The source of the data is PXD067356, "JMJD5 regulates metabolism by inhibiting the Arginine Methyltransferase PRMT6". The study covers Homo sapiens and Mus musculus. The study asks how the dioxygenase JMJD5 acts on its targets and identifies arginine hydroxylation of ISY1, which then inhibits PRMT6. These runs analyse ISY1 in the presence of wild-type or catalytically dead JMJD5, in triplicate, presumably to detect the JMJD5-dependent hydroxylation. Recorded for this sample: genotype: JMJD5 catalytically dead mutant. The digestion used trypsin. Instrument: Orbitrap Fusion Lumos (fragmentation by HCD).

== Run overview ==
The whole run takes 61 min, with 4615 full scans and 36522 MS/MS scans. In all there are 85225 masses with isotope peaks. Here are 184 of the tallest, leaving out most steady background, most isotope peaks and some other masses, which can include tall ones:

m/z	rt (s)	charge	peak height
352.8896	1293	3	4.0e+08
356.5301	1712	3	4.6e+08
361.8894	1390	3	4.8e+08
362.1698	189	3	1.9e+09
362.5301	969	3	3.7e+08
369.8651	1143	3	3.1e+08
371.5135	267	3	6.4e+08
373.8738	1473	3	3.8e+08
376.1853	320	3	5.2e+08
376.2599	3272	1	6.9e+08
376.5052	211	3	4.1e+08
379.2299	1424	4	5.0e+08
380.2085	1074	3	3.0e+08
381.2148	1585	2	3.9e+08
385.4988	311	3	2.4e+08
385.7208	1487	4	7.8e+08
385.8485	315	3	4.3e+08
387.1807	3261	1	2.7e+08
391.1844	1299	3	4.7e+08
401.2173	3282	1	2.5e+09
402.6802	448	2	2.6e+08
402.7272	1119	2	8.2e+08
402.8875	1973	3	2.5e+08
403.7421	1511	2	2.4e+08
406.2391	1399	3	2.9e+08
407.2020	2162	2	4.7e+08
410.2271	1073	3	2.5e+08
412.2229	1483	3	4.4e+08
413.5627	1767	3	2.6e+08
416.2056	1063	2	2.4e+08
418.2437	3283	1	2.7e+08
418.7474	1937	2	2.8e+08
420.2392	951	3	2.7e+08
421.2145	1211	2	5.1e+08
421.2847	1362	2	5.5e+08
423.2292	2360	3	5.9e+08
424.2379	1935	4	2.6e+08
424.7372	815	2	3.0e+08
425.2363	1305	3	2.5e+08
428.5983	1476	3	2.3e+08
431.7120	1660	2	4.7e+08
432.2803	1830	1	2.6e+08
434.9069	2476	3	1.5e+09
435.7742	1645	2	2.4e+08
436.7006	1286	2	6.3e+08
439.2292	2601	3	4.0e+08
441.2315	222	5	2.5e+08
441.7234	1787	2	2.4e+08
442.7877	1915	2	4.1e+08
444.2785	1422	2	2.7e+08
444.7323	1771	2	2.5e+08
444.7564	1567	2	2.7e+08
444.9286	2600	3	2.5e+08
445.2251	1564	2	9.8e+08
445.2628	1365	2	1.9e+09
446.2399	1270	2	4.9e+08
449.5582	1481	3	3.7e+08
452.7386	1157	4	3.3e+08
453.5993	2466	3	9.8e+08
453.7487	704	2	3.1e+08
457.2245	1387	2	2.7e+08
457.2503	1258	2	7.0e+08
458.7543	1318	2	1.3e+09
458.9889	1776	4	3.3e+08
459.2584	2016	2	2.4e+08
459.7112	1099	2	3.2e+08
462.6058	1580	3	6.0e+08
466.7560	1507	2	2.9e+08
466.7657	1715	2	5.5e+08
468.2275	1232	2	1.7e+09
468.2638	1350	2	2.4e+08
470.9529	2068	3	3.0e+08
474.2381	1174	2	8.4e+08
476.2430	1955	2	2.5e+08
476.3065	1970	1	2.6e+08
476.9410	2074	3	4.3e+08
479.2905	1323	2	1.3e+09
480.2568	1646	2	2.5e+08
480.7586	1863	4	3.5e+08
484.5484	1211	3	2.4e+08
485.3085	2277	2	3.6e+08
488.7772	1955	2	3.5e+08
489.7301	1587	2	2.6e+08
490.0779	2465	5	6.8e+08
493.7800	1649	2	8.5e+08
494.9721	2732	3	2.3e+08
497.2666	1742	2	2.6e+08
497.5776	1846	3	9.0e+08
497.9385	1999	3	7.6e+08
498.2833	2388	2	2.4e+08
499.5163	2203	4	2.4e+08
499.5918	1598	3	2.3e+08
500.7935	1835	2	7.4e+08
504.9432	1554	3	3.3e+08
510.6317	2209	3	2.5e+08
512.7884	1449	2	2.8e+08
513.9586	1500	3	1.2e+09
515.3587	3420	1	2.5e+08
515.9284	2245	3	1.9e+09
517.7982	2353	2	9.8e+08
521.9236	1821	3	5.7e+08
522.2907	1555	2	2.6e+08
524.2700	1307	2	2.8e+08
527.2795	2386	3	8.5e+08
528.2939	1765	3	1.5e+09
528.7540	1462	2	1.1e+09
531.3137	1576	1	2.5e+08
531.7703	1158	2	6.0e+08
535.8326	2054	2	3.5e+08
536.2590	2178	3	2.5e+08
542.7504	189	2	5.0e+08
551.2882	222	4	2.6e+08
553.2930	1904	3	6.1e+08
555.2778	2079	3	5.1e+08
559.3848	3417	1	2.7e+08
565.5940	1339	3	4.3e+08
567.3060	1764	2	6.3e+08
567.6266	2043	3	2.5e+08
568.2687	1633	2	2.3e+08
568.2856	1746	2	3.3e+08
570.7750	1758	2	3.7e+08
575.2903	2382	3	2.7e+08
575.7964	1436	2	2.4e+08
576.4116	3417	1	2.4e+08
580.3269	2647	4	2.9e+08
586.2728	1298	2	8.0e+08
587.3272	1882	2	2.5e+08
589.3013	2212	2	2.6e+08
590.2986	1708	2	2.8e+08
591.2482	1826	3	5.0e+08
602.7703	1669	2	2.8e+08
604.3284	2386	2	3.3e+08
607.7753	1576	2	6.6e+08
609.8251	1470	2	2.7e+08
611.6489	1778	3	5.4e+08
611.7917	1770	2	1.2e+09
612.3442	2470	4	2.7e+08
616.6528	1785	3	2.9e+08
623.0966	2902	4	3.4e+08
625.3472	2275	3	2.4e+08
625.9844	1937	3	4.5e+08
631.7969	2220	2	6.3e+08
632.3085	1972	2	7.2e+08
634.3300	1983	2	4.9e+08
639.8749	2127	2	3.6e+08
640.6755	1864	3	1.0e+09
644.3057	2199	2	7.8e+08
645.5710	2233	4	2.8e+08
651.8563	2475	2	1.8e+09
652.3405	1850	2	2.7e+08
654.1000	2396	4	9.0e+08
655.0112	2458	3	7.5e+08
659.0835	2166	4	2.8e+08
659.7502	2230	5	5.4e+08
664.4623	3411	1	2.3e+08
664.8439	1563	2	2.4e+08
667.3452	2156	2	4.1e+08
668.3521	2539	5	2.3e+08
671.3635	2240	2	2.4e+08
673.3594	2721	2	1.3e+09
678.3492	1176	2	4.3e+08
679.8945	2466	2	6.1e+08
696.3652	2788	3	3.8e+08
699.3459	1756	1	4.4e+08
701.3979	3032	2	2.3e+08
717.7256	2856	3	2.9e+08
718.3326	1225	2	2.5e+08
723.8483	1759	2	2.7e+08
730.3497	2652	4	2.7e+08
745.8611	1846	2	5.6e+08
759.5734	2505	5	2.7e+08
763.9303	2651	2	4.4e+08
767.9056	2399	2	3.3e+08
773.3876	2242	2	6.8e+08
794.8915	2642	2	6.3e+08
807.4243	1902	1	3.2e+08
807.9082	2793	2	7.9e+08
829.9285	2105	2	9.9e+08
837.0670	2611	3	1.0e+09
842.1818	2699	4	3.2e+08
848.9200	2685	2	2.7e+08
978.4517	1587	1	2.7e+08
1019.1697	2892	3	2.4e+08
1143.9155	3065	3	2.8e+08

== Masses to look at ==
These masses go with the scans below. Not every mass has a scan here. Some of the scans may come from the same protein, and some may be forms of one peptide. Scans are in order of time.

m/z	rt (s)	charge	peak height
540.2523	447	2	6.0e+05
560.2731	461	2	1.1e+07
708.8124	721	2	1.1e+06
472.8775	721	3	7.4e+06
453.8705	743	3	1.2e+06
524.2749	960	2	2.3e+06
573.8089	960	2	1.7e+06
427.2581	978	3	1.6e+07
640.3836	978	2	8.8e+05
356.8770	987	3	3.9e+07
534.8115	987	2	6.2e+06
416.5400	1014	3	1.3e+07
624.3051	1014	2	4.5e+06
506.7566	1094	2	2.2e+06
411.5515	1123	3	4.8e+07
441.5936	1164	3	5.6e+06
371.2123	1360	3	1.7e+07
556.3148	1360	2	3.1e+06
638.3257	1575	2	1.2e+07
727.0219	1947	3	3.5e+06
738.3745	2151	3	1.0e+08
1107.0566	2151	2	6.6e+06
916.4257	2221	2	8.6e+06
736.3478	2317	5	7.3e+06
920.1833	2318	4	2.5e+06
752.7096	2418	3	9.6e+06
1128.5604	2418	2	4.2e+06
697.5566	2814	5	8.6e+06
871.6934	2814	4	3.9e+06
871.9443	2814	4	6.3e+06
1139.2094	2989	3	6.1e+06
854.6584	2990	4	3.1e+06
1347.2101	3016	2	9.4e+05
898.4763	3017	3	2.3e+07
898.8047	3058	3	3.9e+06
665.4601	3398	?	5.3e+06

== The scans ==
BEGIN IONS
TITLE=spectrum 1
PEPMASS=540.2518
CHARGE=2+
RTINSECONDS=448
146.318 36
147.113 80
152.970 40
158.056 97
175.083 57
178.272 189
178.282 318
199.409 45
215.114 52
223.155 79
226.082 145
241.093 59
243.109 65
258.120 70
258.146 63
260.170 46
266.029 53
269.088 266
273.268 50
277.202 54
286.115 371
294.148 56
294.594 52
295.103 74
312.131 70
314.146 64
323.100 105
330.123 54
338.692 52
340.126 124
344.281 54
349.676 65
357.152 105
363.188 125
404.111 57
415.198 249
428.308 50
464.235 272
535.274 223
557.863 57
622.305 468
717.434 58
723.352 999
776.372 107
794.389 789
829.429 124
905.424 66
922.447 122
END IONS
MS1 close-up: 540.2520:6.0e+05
Leading candidate: [Carbamyl]-NQATSATSEK - 0.85
Ions assigned: {"723.352": "y7", "794.389": "y8", "622.305": "y6", "286.115": "b2", "464.235": "y4", "269.088": "b2-17", "535.274": "y5", "363.188": "y3", "340.126": "b3-17", "922.447": "y9", "776.372": "y8-18", "357.152": "b3", "158.056": "b1", "147.113": "y1", "258.120": "a2", "905.424": "y9-17", "258.146": "y2-18"}

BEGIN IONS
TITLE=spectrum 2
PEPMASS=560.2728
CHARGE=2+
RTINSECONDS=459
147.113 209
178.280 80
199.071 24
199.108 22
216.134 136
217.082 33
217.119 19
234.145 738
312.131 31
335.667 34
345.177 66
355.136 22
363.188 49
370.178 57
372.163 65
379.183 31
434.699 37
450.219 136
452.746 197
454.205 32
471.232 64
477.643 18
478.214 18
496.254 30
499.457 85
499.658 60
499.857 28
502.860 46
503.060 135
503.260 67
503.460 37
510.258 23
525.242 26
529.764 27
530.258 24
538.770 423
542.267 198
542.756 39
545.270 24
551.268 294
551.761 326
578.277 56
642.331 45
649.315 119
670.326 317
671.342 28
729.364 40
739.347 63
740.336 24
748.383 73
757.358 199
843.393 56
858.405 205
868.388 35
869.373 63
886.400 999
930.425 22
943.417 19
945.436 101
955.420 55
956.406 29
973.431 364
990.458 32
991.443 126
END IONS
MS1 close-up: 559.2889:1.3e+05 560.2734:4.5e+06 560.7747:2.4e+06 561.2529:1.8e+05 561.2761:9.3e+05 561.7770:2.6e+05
Leading candidate: [Carbamyl]-GDRVAQSESK - 0.90
Ions assigned: {"886.400": "b8", "234.145": "y2", "973.431": "b9", "551.761": "prec-17^2", "670.326": "b6", "551.268": "prec-18^2", "147.113": "y1", "858.405": "a8", "757.358": "b7", "542.267": "b5", "452.746": "y8^2", "450.219": "y4", "216.134": "y2-18", "649.315": "y6", "945.436": "a9", "748.383": "y7", "345.177": "y3-18", "372.163": "b3", "471.232": "b4", "739.347": "b7-18", "869.373": "b8-17", "370.178": "b7-18^2", "578.277": "y5", "955.420": "b9-18", "363.188": "y3", "642.331": "a6", "729.364": "a7", "434.699": "b8-18^2", "868.388": "b8-18", "335.667": "b6^2", "217.082": "int SE", "454.205": "b4-17", "379.183": "b7^2", "956.406": "b9-17", "525.242": "b5-17", "199.071": "int SE-18", "740.336": "b7-17", "510.258": "y9^2", "355.136": "b3-17", "217.119": "y2-17", "478.214": "b9-18^2"}

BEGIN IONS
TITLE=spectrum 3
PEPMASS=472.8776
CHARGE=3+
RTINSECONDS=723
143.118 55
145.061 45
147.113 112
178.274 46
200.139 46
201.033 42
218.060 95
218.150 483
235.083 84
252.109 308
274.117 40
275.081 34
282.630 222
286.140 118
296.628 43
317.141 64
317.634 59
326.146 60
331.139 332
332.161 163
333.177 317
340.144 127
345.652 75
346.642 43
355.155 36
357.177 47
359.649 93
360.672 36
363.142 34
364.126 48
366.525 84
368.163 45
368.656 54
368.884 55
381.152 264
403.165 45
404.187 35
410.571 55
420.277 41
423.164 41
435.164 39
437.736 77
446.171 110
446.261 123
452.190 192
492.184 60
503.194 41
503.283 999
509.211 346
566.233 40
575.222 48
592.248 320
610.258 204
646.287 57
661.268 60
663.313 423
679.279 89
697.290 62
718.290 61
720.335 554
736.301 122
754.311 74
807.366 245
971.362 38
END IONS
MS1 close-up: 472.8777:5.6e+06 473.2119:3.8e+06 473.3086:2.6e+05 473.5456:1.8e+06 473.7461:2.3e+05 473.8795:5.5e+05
Leading candidate: NHEAGTSGC[Carbamidomethyl]GIDAK - 0.99
Ions assigned: {"503.283": "y5", "720.335": "y7", "218.150": "y2", "663.313": "y6", "509.211": "b5", "592.248": "b6-18", "333.177": "y3", "252.109": "b2", "381.152": "b3", "807.366": "y8", "610.258": "b6", "452.190": "b4", "332.161": "y6^2", "340.144": "b7-18^2", "446.261": "y4", "736.301": "b8-18", "286.140": "int GID", "147.113": "y1", "446.171": "int C[Carbamidomethyl]GID", "218.060": "int GC[Carbamidomethyl]", "679.279": "b7-18", "235.083": "b2-17", "754.311": "b8", "697.290": "b7", "492.184": "b5-17", "646.287": "y6-17", "368.656": "b8-18^2", "364.126": "b3-17", "357.177": "int GIDA", "200.139": "y2-18", "145.061": "int SG", "296.628": "b6-18^2", "435.164": "b4-17", "971.362": "b10", "360.672": "y7^2", "404.187": "y8^2", "363.142": "b3-18", "275.081": "int GC[Carbamidomethyl]G"}

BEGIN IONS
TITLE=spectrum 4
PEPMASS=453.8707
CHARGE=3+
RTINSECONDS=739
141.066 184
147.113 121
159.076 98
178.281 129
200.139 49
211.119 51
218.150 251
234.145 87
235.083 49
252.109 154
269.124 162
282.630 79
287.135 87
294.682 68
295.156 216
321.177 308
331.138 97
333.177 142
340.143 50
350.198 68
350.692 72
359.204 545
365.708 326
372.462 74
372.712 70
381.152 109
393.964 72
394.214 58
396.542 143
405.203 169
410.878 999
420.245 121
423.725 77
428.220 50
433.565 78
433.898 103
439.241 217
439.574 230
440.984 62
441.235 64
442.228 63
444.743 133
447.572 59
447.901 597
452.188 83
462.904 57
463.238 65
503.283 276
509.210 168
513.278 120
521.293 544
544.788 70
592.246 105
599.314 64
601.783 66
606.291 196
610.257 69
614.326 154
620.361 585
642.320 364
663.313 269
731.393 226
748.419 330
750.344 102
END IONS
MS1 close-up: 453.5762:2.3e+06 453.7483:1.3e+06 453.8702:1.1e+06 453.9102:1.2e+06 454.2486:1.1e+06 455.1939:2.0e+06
Relative to scan 3, the neutral mass is about 57.02 Da lighter. Shared peaks include that scan's b3, b4, b5, b6, y1, y2, y3 and y5. Shifted by that mass: that scan's y6 to 606.291, y7 to 663.313, y8 to 750.344.
Leading candidate: NHEAGTSGCGIDAK - 0.99
Ions assigned: {"503.283": "y5", "663.313": "y7", "218.150": "y2", "606.291": "y6", "509.210": "b5", "252.109": "b2", "333.177": "y3", "147.113": "y1", "381.152": "b3", "592.246": "b6-18", "750.344": "y8", "452.188": "b4", "610.257": "b6", "340.143": "b7-18^2", "200.139": "y2-18", "235.083": "b2-17"}

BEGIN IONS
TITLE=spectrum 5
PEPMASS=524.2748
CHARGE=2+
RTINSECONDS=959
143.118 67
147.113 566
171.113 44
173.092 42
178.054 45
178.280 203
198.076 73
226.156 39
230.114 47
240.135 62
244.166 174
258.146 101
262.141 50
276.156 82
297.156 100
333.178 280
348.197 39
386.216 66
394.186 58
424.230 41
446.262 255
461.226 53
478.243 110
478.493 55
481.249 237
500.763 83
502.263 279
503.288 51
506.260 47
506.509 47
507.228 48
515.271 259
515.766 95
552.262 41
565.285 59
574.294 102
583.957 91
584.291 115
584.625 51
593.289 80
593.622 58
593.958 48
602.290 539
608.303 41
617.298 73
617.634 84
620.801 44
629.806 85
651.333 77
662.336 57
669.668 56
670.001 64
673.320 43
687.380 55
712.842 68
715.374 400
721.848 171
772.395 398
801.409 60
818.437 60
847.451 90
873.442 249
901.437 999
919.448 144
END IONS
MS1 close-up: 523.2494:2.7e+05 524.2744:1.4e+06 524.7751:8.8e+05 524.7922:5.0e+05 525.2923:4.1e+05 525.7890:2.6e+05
Leading candidate: TQRSEIGEK - 0.99
Ions assigned: {"901.437": "b8", "147.113": "y1", "602.290": "b5", "715.374": "b6", "772.395": "b7", "333.178": "y3", "515.271": "prec-18^2", "446.262": "y4", "873.442": "a8", "574.294": "a5", "258.146": "y2-18", "515.766": "prec-17^2", "276.156": "y2", "143.118": "int IG-28", "386.216": "b3", "801.409": "y7-17", "818.437": "y7", "662.336": "y6", "687.380": "a6", "230.114": "b2", "171.113": "int IG"}

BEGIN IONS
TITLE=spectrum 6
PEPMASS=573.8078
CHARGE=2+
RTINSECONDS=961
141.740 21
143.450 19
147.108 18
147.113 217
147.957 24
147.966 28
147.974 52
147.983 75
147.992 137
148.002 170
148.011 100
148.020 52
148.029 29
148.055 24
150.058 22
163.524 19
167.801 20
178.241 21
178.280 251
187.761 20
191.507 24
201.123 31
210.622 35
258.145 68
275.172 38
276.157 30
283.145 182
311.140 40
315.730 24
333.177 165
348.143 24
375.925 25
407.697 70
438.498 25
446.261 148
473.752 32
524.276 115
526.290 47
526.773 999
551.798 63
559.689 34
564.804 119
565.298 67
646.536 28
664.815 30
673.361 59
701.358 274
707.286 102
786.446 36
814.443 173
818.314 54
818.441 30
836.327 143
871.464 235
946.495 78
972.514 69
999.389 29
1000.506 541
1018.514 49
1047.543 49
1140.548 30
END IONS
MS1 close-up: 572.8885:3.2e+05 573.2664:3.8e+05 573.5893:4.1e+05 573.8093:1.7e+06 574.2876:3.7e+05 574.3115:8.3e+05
Against scan 5, the neutral mass is about 99.07 Da heavier. The two peak together, so the shorter may have broken off the longer in the ion source. Recurring here: scan 5's y1, y2, y3, y4 and y7. Moved by the same mass: scan 5's b5 to 701.358 (b6 here), b6 to 814.443 (b7 here), b7 to 871.464 (b8 here), b8 to 1000.506 (b9 here).
Leading candidate: VTQRSEIGEK - 0.99
Ions assigned: {"1000.506": "b9", "701.358": "b6", "871.464": "b8", "147.113": "y1", "814.443": "b7", "333.177": "y3", "446.261": "y4", "564.804": "prec-18^2", "524.276": "y9^2", "946.495": "y8", "972.514": "a9", "258.145": "y2-18", "565.298": "prec-17^2", "673.361": "a6", "1047.543": "y9", "786.446": "a7", "473.752": "y8^2", "201.123": "b2", "818.441": "y7", "276.157": "y2"}

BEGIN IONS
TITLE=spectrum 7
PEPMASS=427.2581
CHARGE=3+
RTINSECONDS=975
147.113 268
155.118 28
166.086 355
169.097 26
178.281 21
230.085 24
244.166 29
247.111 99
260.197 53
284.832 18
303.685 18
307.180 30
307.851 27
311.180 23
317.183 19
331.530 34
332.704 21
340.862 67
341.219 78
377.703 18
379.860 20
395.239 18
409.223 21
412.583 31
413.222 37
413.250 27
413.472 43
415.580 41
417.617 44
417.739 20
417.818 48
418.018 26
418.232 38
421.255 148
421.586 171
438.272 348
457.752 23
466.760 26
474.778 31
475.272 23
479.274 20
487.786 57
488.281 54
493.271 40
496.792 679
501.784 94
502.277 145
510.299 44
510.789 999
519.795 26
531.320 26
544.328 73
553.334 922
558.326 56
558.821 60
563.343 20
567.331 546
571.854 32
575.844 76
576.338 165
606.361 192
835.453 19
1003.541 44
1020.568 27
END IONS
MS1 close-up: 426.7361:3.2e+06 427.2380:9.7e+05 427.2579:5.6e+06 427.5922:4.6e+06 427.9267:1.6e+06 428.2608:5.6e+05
Leading candidate: HTRLRTSPALK - 0.95
Ions assigned: {"510.789": "b9^2", "567.331": "b10^2", "147.113": "y1", "421.586": "prec-17^3", "421.255": "prec-18^3", "502.277": "b9-17^2", "501.784": "b9-18^2", "558.821": "b10-17^2", "558.326": "b10-18^2", "260.197": "y2", "1003.541": "b9-17", "418.232": "b7-17^2", "571.854": "y10^2", "1020.568": "b9", "466.760": "b8-17^2", "169.097": "int PA", "475.272": "b8^2", "332.704": "b5^2", "417.739": "b7-18^2", "563.343": "y10-17^2", "835.453": "b7-17"}

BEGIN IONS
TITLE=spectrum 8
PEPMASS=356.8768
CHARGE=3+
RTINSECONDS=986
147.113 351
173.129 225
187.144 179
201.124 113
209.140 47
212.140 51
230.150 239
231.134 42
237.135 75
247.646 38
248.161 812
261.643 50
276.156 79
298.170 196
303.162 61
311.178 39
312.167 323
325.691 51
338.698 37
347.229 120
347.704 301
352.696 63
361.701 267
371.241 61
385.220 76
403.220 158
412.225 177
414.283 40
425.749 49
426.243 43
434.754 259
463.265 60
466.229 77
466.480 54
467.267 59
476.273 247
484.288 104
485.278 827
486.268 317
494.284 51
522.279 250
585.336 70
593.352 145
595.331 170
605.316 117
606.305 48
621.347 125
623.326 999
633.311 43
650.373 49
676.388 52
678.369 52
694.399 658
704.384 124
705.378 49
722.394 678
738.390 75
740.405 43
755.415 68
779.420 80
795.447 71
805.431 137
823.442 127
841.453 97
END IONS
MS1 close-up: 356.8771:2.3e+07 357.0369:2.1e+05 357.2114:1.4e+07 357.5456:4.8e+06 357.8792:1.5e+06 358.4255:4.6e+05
Leading candidate: VTIRDHVTK - 0.99
Ions assigned: {"485.278": "y8^2", "248.161": "y2", "722.394": "b6", "694.399": "a6", "147.113": "y1", "486.268": "int TIRD", "361.701": "b6^2", "434.754": "y7^2", "522.279": "int IRDH", "476.273": "y8-18^2", "230.150": "y2-18", "173.129": "a2", "704.384": "b6-18", "347.229": "y3", "201.124": "b2", "484.288": "y4", "385.220": "int IRD", "738.390": "y6-17", "237.135": "int HV", "585.336": "b5", "755.415": "y6", "352.696": "b6-18^2", "371.241": "int TIR", "425.749": "y7-18^2", "209.140": "int HV-28", "426.243": "y7-17^2", "231.134": "y2-17"}

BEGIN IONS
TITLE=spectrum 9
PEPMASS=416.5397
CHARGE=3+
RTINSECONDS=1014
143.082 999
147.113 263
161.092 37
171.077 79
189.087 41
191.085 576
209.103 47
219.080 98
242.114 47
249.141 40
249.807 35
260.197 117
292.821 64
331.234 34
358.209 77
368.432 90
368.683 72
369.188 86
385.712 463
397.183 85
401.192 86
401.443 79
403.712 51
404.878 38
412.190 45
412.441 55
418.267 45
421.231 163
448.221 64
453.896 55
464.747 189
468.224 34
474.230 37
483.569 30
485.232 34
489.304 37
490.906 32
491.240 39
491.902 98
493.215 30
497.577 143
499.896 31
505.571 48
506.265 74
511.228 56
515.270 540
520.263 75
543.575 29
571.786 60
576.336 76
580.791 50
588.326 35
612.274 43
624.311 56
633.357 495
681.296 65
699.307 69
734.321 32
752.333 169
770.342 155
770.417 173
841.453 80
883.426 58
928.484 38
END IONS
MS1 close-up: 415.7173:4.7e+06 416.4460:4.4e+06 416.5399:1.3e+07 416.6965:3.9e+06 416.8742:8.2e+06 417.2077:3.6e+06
Leading candidate: SMTSAHGSASALK - 0.99
Ions assigned: {"191.085": "a2", "515.270": "y11^2", "633.357": "y7", "385.712": "y8^2", "147.113": "y1", "464.747": "y10^2", "770.417": "y8", "421.231": "y9^2", "260.197": "y2", "219.080": "b2", "397.183": "int TSAH", "841.453": "y9", "171.077": "int TS-18", "576.336": "y6", "506.265": "y11-18^2", "571.786": "y12-18^2", "624.311": "prec^2", "580.791": "y12^2", "209.103": "int AH", "418.267": "y4", "189.087": "int TS", "928.484": "y10", "489.304": "y5", "161.092": "int TS-28", "331.234": "y3"}

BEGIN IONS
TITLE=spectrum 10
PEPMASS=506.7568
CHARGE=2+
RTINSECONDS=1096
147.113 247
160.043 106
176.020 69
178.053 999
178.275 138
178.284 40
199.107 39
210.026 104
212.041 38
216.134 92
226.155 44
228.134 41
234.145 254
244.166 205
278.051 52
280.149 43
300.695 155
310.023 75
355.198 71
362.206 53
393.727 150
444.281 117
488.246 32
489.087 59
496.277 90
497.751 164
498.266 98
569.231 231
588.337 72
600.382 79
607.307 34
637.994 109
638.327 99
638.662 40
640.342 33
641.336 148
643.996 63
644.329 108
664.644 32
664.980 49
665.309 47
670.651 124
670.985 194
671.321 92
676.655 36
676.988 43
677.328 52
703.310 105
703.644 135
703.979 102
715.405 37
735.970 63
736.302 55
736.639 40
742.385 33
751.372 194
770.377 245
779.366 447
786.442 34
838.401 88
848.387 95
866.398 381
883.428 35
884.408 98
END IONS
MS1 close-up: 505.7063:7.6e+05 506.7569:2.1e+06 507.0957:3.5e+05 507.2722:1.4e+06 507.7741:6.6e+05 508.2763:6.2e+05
Leading candidate: [Gln->pyro-Glu]-QDADRPLSK - 0.99
Ions assigned: {"779.366": "b7", "866.398": "b8", "234.145": "y2", "147.113": "y1", "569.231": "b5", "751.372": "a7", "497.751": "prec-18^2", "300.695": "y5^2", "393.727": "y7^2", "444.281": "y4", "848.387": "b8-18", "216.134": "y2-18", "838.401": "a8", "600.382": "y5", "715.405": "y6", "786.442": "y7"}

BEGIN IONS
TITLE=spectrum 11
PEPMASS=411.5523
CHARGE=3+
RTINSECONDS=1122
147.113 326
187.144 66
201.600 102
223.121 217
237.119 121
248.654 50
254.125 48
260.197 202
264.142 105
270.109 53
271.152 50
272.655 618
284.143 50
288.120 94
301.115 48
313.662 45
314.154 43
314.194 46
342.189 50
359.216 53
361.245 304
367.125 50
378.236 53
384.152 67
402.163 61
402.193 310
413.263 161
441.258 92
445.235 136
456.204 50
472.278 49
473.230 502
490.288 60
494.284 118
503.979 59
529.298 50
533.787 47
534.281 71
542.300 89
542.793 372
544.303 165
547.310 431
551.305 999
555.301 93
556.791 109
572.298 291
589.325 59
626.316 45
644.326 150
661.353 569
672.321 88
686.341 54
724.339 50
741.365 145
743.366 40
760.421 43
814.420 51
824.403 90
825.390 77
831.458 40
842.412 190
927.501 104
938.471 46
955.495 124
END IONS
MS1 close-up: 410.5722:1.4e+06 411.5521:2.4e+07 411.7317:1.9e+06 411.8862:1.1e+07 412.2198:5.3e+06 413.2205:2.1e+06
Leading candidate: MNRAVNGETLK - 0.99
Ions assigned: {"551.305": "y10^2", "661.353": "y6", "473.230": "b4", "547.310": "y5", "542.793": "y10-17^2", "147.113": "y1", "402.193": "b3", "361.245": "y3", "572.298": "b5", "260.197": "y2", "544.303": "a5", "644.326": "y6-17", "445.235": "a4", "237.119": "b4^2", "494.284": "y9^2", "201.600": "b3^2", "288.120": "int GET", "441.258": "int NRAV", "542.300": "y10-18^2", "402.163": "int NGET", "490.288": "y4", "686.341": "b6", "270.109": "int GET-18", "342.189": "int NRA", "271.152": "int NR", "529.298": "y5-18", "456.204": "b4-17", "472.278": "y4-18", "301.115": "int NGE", "760.421": "y7", "831.458": "y8", "743.366": "b7"}

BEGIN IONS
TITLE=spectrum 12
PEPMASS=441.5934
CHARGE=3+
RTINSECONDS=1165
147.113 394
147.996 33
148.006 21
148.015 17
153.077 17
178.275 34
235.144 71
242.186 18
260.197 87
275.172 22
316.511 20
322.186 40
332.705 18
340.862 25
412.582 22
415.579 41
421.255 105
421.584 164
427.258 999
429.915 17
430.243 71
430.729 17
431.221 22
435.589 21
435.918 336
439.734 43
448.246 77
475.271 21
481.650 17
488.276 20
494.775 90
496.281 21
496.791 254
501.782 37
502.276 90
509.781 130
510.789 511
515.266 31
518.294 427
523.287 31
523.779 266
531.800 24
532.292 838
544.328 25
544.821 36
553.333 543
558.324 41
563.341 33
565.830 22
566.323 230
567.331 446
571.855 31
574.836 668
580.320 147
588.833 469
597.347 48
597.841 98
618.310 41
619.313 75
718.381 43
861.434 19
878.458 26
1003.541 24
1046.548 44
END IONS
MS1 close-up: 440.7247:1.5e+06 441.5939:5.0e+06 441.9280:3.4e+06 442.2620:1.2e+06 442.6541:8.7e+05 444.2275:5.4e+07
Leading candidate: unknown

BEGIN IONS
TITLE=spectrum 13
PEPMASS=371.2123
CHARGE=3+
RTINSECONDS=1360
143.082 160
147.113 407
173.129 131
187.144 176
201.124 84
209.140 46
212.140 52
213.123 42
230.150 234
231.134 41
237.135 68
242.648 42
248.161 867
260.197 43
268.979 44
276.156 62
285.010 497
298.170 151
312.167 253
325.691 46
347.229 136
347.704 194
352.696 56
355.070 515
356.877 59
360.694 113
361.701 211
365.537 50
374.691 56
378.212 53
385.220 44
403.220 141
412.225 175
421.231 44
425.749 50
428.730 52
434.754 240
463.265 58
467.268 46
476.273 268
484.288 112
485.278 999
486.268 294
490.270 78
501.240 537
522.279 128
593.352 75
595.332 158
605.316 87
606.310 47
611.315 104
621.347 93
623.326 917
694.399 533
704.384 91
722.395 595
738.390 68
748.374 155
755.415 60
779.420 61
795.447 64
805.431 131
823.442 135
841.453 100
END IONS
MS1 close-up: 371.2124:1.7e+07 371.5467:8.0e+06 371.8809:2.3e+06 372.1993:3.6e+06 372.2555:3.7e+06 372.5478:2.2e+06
Relative to scan 8, the neutral mass is about 43.01 Da heavier. Recurring here: scan 8's y1, y2, y3, y4, y6, y7^2 and y8^2.
Leading candidate: [Carbamyl]-VTIRDHVTK - 0.85
Ions assigned: {"485.278": "y8^2", "248.161": "y2", "147.113": "y1", "486.268": "int TIRD", "476.273": "y8-18^2", "434.754": "y7^2", "230.150": "y2-18", "143.082": "b1", "748.374": "b6-17", "347.229": "y3", "522.279": "int IRDH", "484.288": "y4", "611.315": "b5-17", "738.390": "y6-17", "755.415": "y6", "374.691": "b6-17^2", "378.212": "y6^2", "425.749": "y7-18^2", "365.537": "prec-17^3", "385.220": "int IRD", "242.648": "y4^2", "231.134": "y2-17"}

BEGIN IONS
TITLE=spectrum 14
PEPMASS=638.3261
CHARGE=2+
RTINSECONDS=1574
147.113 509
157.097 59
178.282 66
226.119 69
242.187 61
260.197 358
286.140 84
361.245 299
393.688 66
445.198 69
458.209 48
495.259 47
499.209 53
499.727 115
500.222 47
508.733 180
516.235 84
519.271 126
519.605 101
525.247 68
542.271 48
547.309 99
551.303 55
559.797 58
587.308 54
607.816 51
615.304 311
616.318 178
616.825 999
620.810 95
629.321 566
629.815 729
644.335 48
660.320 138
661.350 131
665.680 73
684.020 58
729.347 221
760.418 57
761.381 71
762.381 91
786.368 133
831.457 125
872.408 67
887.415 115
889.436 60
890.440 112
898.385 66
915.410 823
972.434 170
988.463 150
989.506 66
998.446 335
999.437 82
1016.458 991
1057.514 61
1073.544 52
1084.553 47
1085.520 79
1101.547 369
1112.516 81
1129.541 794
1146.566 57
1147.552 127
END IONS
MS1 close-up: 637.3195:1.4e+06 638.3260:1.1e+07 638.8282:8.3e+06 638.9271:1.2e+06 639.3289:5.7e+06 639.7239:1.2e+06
Relative to scan 11, the neutral mass is about 43.00 Da heavier. The peaks in common include scan 11's y1, y2, y3, y5, y6, y7, y8 and y10^2. Moved by the same mass: scan 11's b3 to 445.198, b4 to 516.235, b5 to 615.304, b6 to 729.347, b7 to 786.368.
Leading candidate: [Carbamyl]-MNRAVNGETLK - 0.90
Ions assigned: {"1016.458": "b9", "915.410": "b8", "1129.541": "b10", "629.815": "prec-17^2", "629.321": "prec-18^2", "147.113": "y1", "1101.547": "a10", "260.197": "y2", "998.446": "b9-18", "615.304": "b5", "361.245": "y3", "729.347": "b6", "508.733": "b9^2", "988.463": "a9", "786.368": "b7", "661.350": "y6", "831.457": "y8", "499.727": "b9-18^2", "887.415": "a8", "547.309": "y5", "516.235": "b4", "999.437": "b9-17", "1112.516": "b10-17", "445.198": "b3", "393.688": "b7^2", "898.385": "b8-17", "242.187": "y2-18", "760.418": "y7", "551.303": "y10^2", "587.308": "a5", "499.209": "b4-17", "458.209": "b8^2", "500.222": "b9-17^2"}

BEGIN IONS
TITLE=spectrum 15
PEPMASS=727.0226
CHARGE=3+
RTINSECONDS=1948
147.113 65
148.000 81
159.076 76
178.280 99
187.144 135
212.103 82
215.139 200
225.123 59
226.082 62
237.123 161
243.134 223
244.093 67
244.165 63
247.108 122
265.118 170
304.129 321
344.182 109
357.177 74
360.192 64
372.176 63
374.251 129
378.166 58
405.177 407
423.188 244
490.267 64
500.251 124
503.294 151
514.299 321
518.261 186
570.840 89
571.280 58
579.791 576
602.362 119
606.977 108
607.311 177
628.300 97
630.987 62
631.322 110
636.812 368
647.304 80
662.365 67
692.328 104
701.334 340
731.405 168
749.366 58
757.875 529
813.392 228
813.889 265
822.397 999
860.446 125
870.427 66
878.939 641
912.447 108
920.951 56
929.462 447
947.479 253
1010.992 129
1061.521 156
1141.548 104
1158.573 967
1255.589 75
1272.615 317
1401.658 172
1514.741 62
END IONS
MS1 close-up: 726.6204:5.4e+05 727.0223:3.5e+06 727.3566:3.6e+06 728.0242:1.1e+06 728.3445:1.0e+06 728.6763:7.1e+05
Leading candidate: GTYTIELENPNSEEVEARK - 0.99
Ions assigned: {"822.397": "y14^2", "1158.573": "y10", "878.939": "y15^2", "579.791": "y10^2", "757.875": "y13^2", "929.462": "y16^2", "405.177": "b4-18", "636.812": "y11^2", "701.334": "y12^2", "304.129": "b3-18", "1272.615": "y11", "813.889": "y14-17^2", "947.479": "y8", "423.188": "b4", "813.392": "y14-18^2", "243.134": "int IE", "215.139": "int TI", "518.261": "b5-18", "1401.658": "y12", "265.118": "int TY", "731.405": "y6", "237.123": "int TY-28", "1061.521": "y9", "503.294": "y4", "187.144": "int TI-28", "1010.992": "y17^2", "374.251": "y3", "860.446": "y7", "247.108": "int TY-18", "602.362": "y5", "344.182": "int TIE", "1141.548": "y10-17", "692.328": "y12-18^2", "628.300": "y11-17^2", "212.103": "int NP", "647.304": "b6-18", "159.076": "b2", "1255.589": "y11-17", "357.177": "int LEN", "244.093": "int EN", "870.427": "y15-17^2", "147.113": "y1", "372.176": "int ELE", "226.082": "int EN-18", "1514.741": "y13", "225.123": "int IE-18", "749.366": "y13-17^2", "571.280": "y10-17^2", "920.951": "y16-17^2"}

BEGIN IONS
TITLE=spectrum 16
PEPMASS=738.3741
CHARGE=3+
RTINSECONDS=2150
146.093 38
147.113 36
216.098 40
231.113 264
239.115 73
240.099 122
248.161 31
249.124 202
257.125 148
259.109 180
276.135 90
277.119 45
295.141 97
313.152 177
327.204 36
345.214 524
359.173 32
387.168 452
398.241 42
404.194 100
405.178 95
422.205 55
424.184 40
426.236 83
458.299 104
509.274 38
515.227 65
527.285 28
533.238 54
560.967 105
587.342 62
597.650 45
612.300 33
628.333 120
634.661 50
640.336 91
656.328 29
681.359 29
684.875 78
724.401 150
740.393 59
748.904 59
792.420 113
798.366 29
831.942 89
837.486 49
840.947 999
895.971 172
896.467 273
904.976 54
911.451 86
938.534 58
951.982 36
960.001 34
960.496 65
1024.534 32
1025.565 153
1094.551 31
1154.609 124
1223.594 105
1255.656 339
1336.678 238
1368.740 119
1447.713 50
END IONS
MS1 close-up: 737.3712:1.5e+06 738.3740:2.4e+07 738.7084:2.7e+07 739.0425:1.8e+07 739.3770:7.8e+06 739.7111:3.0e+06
Leading candidate: EFQQPSQITESTIHEIPTK - 0.99
Ions assigned: {"840.947": "y15^2", "345.214": "y3", "387.168": "b3-18", "1255.656": "y11", "896.467": "y16-17^2", "249.124": "a2", "259.109": "b2-18", "313.152": "int QPS", "895.971": "y16-18^2", "1025.565": "y9", "724.401": "y6", "257.125": "int QQ", "1154.609": "y10", "628.333": "y11^2", "1368.740": "y12", "792.420": "y14^2", "458.299": "y4", "404.194": "int FQQ", "295.141": "int QPS-18", "405.178": "b3", "276.135": "int FQ", "831.942": "y15-18^2", "426.236": "int PSQI", "684.875": "y12^2", "960.496": "y17-17^2", "515.227": "b4-18", "587.342": "y5", "740.393": "y13-17^2", "748.904": "y13^2", "938.534": "y8", "904.976": "y16^2", "533.238": "b4", "837.486": "y7", "277.119": "b2", "216.098": "int SQ", "147.113": "y1", "327.204": "y3-18", "960.001": "y17-18^2", "248.161": "y2", "656.328": "int PSQITE", "527.285": "int PSQIT"}

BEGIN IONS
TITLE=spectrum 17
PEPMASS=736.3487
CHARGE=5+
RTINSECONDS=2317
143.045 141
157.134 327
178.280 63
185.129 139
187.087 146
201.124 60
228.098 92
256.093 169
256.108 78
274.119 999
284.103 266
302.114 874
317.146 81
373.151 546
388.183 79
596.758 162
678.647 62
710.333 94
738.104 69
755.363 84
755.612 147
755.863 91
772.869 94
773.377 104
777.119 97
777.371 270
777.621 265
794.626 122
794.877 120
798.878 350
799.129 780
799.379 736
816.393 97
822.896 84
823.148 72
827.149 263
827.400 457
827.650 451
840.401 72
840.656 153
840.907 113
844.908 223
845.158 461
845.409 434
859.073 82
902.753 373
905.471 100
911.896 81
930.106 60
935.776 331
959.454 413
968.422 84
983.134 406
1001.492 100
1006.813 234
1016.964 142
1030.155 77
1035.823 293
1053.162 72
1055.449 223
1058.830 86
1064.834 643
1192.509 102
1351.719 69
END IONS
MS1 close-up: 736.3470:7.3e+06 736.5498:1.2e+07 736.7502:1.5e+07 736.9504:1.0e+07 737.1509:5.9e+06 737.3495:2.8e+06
Leading candidate: DWALSSAAAVMEERKPLTTSGFHHSEEGTSSSGSK - 0.90
Ions assigned: {"274.119": "a2", "302.114": "b2", "1064.834": "y31^3", "373.151": "b3", "959.454": "y27^3", "983.134": "y28^3", "902.753": "y25^3", "935.776": "y26^3", "157.134": "int AL-28", "1035.823": "y30^3", "284.103": "b2-18", "1006.813": "y29^3", "1055.449": "y11", "596.758": "y12^2", "1016.964": "y20^2", "185.129": "int AL", "1192.509": "y12", "710.333": "y8", "968.422": "y10", "859.073": "y24^3", "911.896": "y18^2", "317.146": "int SSAA", "201.124": "int LS"}

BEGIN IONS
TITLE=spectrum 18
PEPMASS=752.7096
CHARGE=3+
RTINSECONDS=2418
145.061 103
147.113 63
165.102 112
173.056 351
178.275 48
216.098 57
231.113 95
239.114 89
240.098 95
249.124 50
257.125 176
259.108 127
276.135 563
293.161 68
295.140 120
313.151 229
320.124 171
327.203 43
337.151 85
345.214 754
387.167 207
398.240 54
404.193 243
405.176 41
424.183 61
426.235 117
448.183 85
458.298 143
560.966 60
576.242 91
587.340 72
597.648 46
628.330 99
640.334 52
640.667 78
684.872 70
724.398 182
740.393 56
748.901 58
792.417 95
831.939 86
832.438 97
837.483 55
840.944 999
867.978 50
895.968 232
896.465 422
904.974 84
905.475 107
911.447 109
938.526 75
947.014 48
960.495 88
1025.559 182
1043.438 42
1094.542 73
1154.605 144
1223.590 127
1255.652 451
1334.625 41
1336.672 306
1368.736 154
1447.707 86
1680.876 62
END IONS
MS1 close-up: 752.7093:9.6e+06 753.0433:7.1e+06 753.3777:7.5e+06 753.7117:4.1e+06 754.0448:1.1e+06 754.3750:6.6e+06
Against scan 16, the neutral mass is about 43.01 Da heavier. Shared peaks include scan 16's y11, y11^2, y12, y12^2, y13^2, y14^2, y15^2 and y16^2. Moved by the same mass: that scan's b2 to 320.124, b3 to 448.183, b4 to 576.242.
Leading candidate: [Carbamyl]-EFQQPSQITESTIHEIPTK - 0.90
Ions assigned: {"840.944": "y15^2", "345.214": "y3", "276.135": "int FQ", "1255.652": "y11", "896.465": "y16-17^2", "173.056": "b1", "404.193": "int FQQ", "895.968": "y16-18^2", "313.151": "int QPS", "1025.559": "y9", "724.398": "y6", "257.125": "int QQ", "320.124": "b2", "1368.736": "y12", "1154.605": "y10", "458.298": "y4", "295.140": "int QPS-18", "426.235": "int PSQI", "905.475": "y16^2 iso1", "145.061": "a1", "628.330": "y11^2", "832.438": "y15-17^2", "792.417": "y14^2", "576.242": "b4", "960.495": "y17-17^2", "831.939": "y15-18^2", "448.183": "b3", "904.974": "y16^2", "938.526": "y8", "587.340": "y5", "684.872": "y12^2", "147.113": "y1", "1680.876": "y15", "748.901": "y13^2", "216.098": "int SQ", "740.393": "y13-17^2", "837.483": "y7", "327.203": "y3-18"}

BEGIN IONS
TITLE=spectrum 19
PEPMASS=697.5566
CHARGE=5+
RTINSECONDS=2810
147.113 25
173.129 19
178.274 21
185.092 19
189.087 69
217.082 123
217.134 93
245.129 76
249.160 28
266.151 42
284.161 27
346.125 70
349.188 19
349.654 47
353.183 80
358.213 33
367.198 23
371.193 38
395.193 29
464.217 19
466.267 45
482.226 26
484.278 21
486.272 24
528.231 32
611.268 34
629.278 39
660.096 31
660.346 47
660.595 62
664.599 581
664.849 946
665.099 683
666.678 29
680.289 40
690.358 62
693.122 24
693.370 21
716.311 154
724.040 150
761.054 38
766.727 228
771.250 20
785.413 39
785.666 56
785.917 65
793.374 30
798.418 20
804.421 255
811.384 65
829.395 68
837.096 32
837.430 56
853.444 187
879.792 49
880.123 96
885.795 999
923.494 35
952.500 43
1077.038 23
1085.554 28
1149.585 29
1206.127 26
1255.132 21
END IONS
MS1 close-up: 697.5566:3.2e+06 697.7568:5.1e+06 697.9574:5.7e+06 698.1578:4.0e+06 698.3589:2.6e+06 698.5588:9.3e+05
Leading candidate: SEEPSVSIPFLQTALLRSSGSLGHRPSQEMDK - 0.90
Ions assigned: {"885.795": "y24^3", "804.421": "y22^3", "766.727": "y21^3", "853.444": "y23^3", "716.311": "b7", "724.040": "y20^3", "217.082": "b2", "217.134": "int PF-28", "245.129": "int PF", "346.125": "b3", "189.087": "a2", "829.395": "b8", "811.384": "b8-18", "690.358": "y19^3", "952.500": "y26^3", "266.151": "int PSV-18", "629.278": "b6", "371.193": "int PSVS", "923.494": "y25^3", "611.268": "b6-18", "358.213": "int IPF", "1149.585": "y21^2", "666.678": "y18^3", "1085.554": "y20^2", "284.161": "int PSV", "1206.127": "y22^2", "147.113": "y1", "486.272": "int PFLQ", "1077.038": "y20-17^2", "484.278": "int PSVSI", "185.092": "int PS"}

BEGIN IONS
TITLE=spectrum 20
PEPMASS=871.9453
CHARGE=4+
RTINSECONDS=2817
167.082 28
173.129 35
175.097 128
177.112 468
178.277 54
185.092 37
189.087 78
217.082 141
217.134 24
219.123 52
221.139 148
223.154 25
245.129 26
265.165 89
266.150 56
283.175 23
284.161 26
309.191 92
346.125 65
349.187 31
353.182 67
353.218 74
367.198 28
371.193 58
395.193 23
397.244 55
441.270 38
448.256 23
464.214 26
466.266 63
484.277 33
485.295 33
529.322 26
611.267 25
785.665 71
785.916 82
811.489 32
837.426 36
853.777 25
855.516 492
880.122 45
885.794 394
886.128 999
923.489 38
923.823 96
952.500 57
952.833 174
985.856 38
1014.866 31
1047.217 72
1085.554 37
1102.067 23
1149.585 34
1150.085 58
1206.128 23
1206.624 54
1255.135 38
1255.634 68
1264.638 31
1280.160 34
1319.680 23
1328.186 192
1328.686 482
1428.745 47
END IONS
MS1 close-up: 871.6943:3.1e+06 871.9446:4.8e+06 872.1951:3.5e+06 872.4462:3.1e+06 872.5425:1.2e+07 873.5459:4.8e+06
Leading candidate: SEEPSVSIPFLQTALLRSSGSLGHRPSQEMDK picked at isotope +1 - 0.90
Ions assigned: {"886.128": "y24^3 iso1", "1328.686": "y24^2 iso1", "885.794": "y24^3", "1328.186": "y24^2", "952.833": "y26^3 iso1", "217.082": "b2", "923.823": "y25^3 iso1", "189.087": "a2", "346.125": "b3", "1150.085": "y21^2 iso1", "952.500": "y26^3", "1206.624": "y22^2 iso1", "923.489": "y25^3", "1085.554": "y20^2", "1149.585": "y21^2", "611.267": "b6-18", "1319.680": "y24-17^2", "1206.128": "y22^2"}

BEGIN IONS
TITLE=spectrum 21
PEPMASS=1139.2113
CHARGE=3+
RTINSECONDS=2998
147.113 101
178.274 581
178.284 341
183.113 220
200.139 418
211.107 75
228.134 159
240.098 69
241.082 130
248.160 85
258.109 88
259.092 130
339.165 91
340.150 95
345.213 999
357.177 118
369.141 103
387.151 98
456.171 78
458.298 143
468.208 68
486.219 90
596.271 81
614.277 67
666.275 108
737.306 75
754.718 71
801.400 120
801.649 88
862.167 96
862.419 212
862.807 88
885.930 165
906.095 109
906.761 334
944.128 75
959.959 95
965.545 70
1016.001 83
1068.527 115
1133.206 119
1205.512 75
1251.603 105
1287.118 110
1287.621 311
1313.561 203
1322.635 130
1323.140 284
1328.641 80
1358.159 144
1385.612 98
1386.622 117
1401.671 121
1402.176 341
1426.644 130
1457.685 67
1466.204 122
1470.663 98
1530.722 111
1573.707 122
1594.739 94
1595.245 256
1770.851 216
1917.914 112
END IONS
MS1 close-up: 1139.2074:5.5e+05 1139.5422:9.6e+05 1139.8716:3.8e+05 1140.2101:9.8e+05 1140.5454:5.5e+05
Leading candidate: QVEEQSAAANEEVLFPFC[Carbamidomethyl]REPSYFEIPTK - 0.99
Ions assigned: {"345.213": "y3", "200.139": "a2", "1402.176": "y24^2 iso1", "1287.621": "y21^2 iso1", "1323.140": "y22^2 iso1", "1595.245": "y27^2 iso1", "1770.851": "y14", "885.930": "y14^2", "228.134": "b2", "1358.159": "y23^2", "458.298": "y4", "1322.635": "y22^2", "259.092": "int EE", "241.082": "int EE-18", "1401.671": "y24^2", "1133.206": "prec-18^3", "357.177": "b3", "1386.622": "b13 iso1", "1917.914": "y15", "1287.118": "y21^2", "1251.603": "y20^2", "369.141": "int EEQ-18", "147.113": "y1", "387.151": "int EEQ", "1470.663": "b25-18^2", "1385.612": "b13", "340.150": "b3-17", "1594.739": "y27^2", "339.165": "b3-18", "486.219": "b4", "258.109": "int EQ", "248.160": "y2", "1016.001": "y16^2", "596.271": "b5-18", "211.107": "b2-17", "240.098": "int EQ-18", "468.208": "b4-18", "614.277": "b5"}

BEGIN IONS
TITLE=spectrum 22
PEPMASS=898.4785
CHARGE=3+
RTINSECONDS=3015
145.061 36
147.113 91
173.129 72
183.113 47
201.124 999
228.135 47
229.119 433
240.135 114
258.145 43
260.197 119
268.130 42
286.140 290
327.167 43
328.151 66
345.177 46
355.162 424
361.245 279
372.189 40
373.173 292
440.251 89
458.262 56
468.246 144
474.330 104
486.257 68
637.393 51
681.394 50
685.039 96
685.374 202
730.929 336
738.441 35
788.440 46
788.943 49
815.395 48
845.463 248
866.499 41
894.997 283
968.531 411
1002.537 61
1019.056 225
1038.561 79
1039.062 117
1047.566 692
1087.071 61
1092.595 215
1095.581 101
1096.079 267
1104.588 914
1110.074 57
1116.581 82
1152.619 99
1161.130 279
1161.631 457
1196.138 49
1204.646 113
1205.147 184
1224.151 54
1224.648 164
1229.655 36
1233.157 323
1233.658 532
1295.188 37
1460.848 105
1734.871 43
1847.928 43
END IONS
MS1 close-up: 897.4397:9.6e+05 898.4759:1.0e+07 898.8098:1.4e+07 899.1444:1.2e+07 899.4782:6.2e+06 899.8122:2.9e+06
Leading candidate: DLGSLNGTFVNDVRIPEQTYITLK - 0.99
Ions assigned: {"201.124": "a2", "1104.588": "y19^2", "1047.566": "y18^2", "1233.658": "y22^2 iso1", "1161.631": "y20^2 iso1", "229.119": "b2", "355.162": "b4-18", "968.531": "y16^2", "730.929": "y12^2", "1233.157": "y22^2", "373.173": "b4", "286.140": "b3", "894.997": "y15^2", "1161.130": "y20^2", "361.245": "y3", "1096.079": "y19-17^2", "845.463": "y14^2", "1019.056": "y17^2", "1092.595": "y9", "1205.147": "y21^2 iso1", "1224.648": "y22-17^2", "468.246": "b5-18", "260.197": "y2", "1039.062": "y18-17^2", "1204.646": "y21^2", "1460.848": "y12", "474.330": "y4", "1095.581": "y19-18^2", "1152.619": "y20-17^2", "147.113": "y1", "1038.561": "y18-18^2", "486.257": "b5", "458.262": "a5", "1224.151": "y22-18^2", "637.393": "y5", "681.394": "y11^2", "788.943": "y13^2 iso1", "1196.138": "y21-17^2", "228.135": "int LN", "345.177": "a4", "788.440": "y13^2", "258.145": "a3", "268.130": "b3-18", "866.499": "y7", "372.189": "int GSLN", "145.061": "int GS", "738.441": "y6"}

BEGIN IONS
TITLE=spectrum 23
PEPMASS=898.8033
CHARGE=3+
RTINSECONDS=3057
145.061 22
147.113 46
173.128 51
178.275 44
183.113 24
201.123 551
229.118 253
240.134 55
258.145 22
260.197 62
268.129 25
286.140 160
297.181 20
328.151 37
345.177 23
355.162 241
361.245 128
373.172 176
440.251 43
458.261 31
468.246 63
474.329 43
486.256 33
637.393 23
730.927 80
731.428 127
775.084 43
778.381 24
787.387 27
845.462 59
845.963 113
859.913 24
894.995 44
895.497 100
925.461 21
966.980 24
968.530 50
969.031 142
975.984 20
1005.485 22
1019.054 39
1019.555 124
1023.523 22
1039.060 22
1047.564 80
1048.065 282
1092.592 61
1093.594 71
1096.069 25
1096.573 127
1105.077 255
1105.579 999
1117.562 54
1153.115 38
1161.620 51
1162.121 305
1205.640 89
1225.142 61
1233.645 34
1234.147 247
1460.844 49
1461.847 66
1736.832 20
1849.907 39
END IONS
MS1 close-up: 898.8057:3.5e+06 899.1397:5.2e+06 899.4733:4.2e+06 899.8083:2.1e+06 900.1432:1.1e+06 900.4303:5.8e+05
Compared with scan 22, this peptide measures about 0.97 Da heavier. The peaks in common include scan 22's y9, y12, y12^2, y14^2, y15^2, y16^2, y17^2 and y18^2. Moved by the same mass, divided by the ion's charge: that scan's y19^2 to 1105.077, y20^2 to 1161.620, y22^2 to 1233.645.
Leading candidate: DLGSLN[Deamidated]GTFVNDVRIPEQTYITLK - 0.90
Ions assigned: {"201.123": "a2", "1105.077": "y19^2", "229.118": "b2", "355.162": "b4-18", "373.172": "b4", "286.140": "b3", "361.245": "y3", "731.428": "y12^2 iso1", "1096.573": "y19-17^2", "845.963": "y14^2 iso1", "730.927": "y12^2", "1047.564": "y18^2", "1093.594": "y9 iso1", "1461.847": "y12 iso1", "468.246": "b5-18", "260.197": "y2", "1225.142": "y22-17^2", "1092.592": "y9", "845.462": "y14^2", "1161.620": "y20^2", "968.530": "y16^2", "1460.844": "y12", "147.113": "y1", "894.995": "y15^2", "474.329": "y4", "1019.054": "y17^2", "1153.115": "y20-17^2", "1233.645": "y22^2", "486.256": "b5", "458.261": "a5", "268.129": "b3-18", "1096.069": "y19-18^2", "345.177": "a4", "637.393": "y5", "1005.485": "b10", "145.061": "int GS", "1039.060": "y18-17^2", "258.145": "a3"}

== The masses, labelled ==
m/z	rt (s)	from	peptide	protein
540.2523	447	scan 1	[Carbamyl]-NQATSATSEK	CEP170
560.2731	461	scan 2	[Carbamyl]-GDRVAQSESK	CEP170
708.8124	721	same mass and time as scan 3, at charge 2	NHEAGTSGC[Carbamidomethyl]GIDAK	CEP170
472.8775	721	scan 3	NHEAGTSGC[Carbamidomethyl]GIDAK	CEP170
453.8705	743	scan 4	NHEAGTSGCGIDAK	CEP170
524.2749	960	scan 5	TQRSEIGEK	CEP170
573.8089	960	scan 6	VTQRSEIGEK	CEP170
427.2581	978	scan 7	HTRLRTSPALK	CEP170
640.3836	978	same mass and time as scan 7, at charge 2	HTRLRTSPALK	CEP170
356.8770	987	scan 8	VTIRDHVTK	CEP170
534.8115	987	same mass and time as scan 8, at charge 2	VTIRDHVTK	CEP170
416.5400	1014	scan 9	SMTSAHGSASALK	a variant or close relative of CEP170
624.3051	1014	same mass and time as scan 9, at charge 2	SMTSAHGSASALK	a variant or close relative of CEP170
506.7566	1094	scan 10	[Gln->pyro-Glu]-QDADRPLSK	CEP170
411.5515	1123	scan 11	MNRAVNGETLK	CEP170
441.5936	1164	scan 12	not assigned	-
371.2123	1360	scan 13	[Carbamyl]-VTIRDHVTK	CEP170
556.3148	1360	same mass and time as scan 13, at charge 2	[Carbamyl]-VTIRDHVTK	CEP170
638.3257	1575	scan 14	[Carbamyl]-MNRAVNGETLK	CEP170
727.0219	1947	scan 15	GTYTIELENPNSEEVEARK	CEP170
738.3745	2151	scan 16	EFQQPSQITESTIHEIPTK	CEP170
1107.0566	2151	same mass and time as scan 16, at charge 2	EFQQPSQITESTIHEIPTK	CEP170
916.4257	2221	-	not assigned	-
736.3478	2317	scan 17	DWALSSAAAVMEERKPLTTSGFHHSEEGTSSSGSK	CEP170
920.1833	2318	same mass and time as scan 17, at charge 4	DWALSSAAAVMEERKPLTTSGFHHSEEGTSSSGSK	CEP170
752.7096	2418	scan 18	[Carbamyl]-EFQQPSQITESTIHEIPTK	CEP170
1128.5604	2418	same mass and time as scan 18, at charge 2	[Carbamyl]-EFQQPSQITESTIHEIPTK	CEP170
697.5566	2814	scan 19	SEEPSVSIPFLQTALLRSSGSLGHRPSQEMDK	CEP170
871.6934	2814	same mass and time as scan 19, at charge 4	SEEPSVSIPFLQTALLRSSGSLGHRPSQEMDK	CEP170
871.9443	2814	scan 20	SEEPSVSIPFLQTALLRSSGSLGHRPSQEMDK picked at isotope +1	CEP170
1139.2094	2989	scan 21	QVEEQSAAANEEVLFPFC[Carbamidomethyl]REPSYFEIPTK	CEP170
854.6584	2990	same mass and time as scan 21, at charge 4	QVEEQSAAANEEVLFPFC[Carbamidomethyl]REPSYFEIPTK	CEP170
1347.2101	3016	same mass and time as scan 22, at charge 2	DLGSLNGTFVNDVRIPEQTYITLK	CEP170
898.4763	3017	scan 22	DLGSLNGTFVNDVRIPEQTYITLK	CEP170
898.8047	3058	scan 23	DLGSLN[Deamidated]GTFVNDVRIPEQTYITLK	CEP170
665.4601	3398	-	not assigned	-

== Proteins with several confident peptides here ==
- Scans 1, 2, 3, 4, 5, 6, 7, 8, 9, 10, 11, 13, 14, 15, 16, 17, 18, 19, 20, 21, 22 and 23: 16 peptides of Centrosomal protein of 170 kDa (CEP170, Q5SW79) or of its close relatives.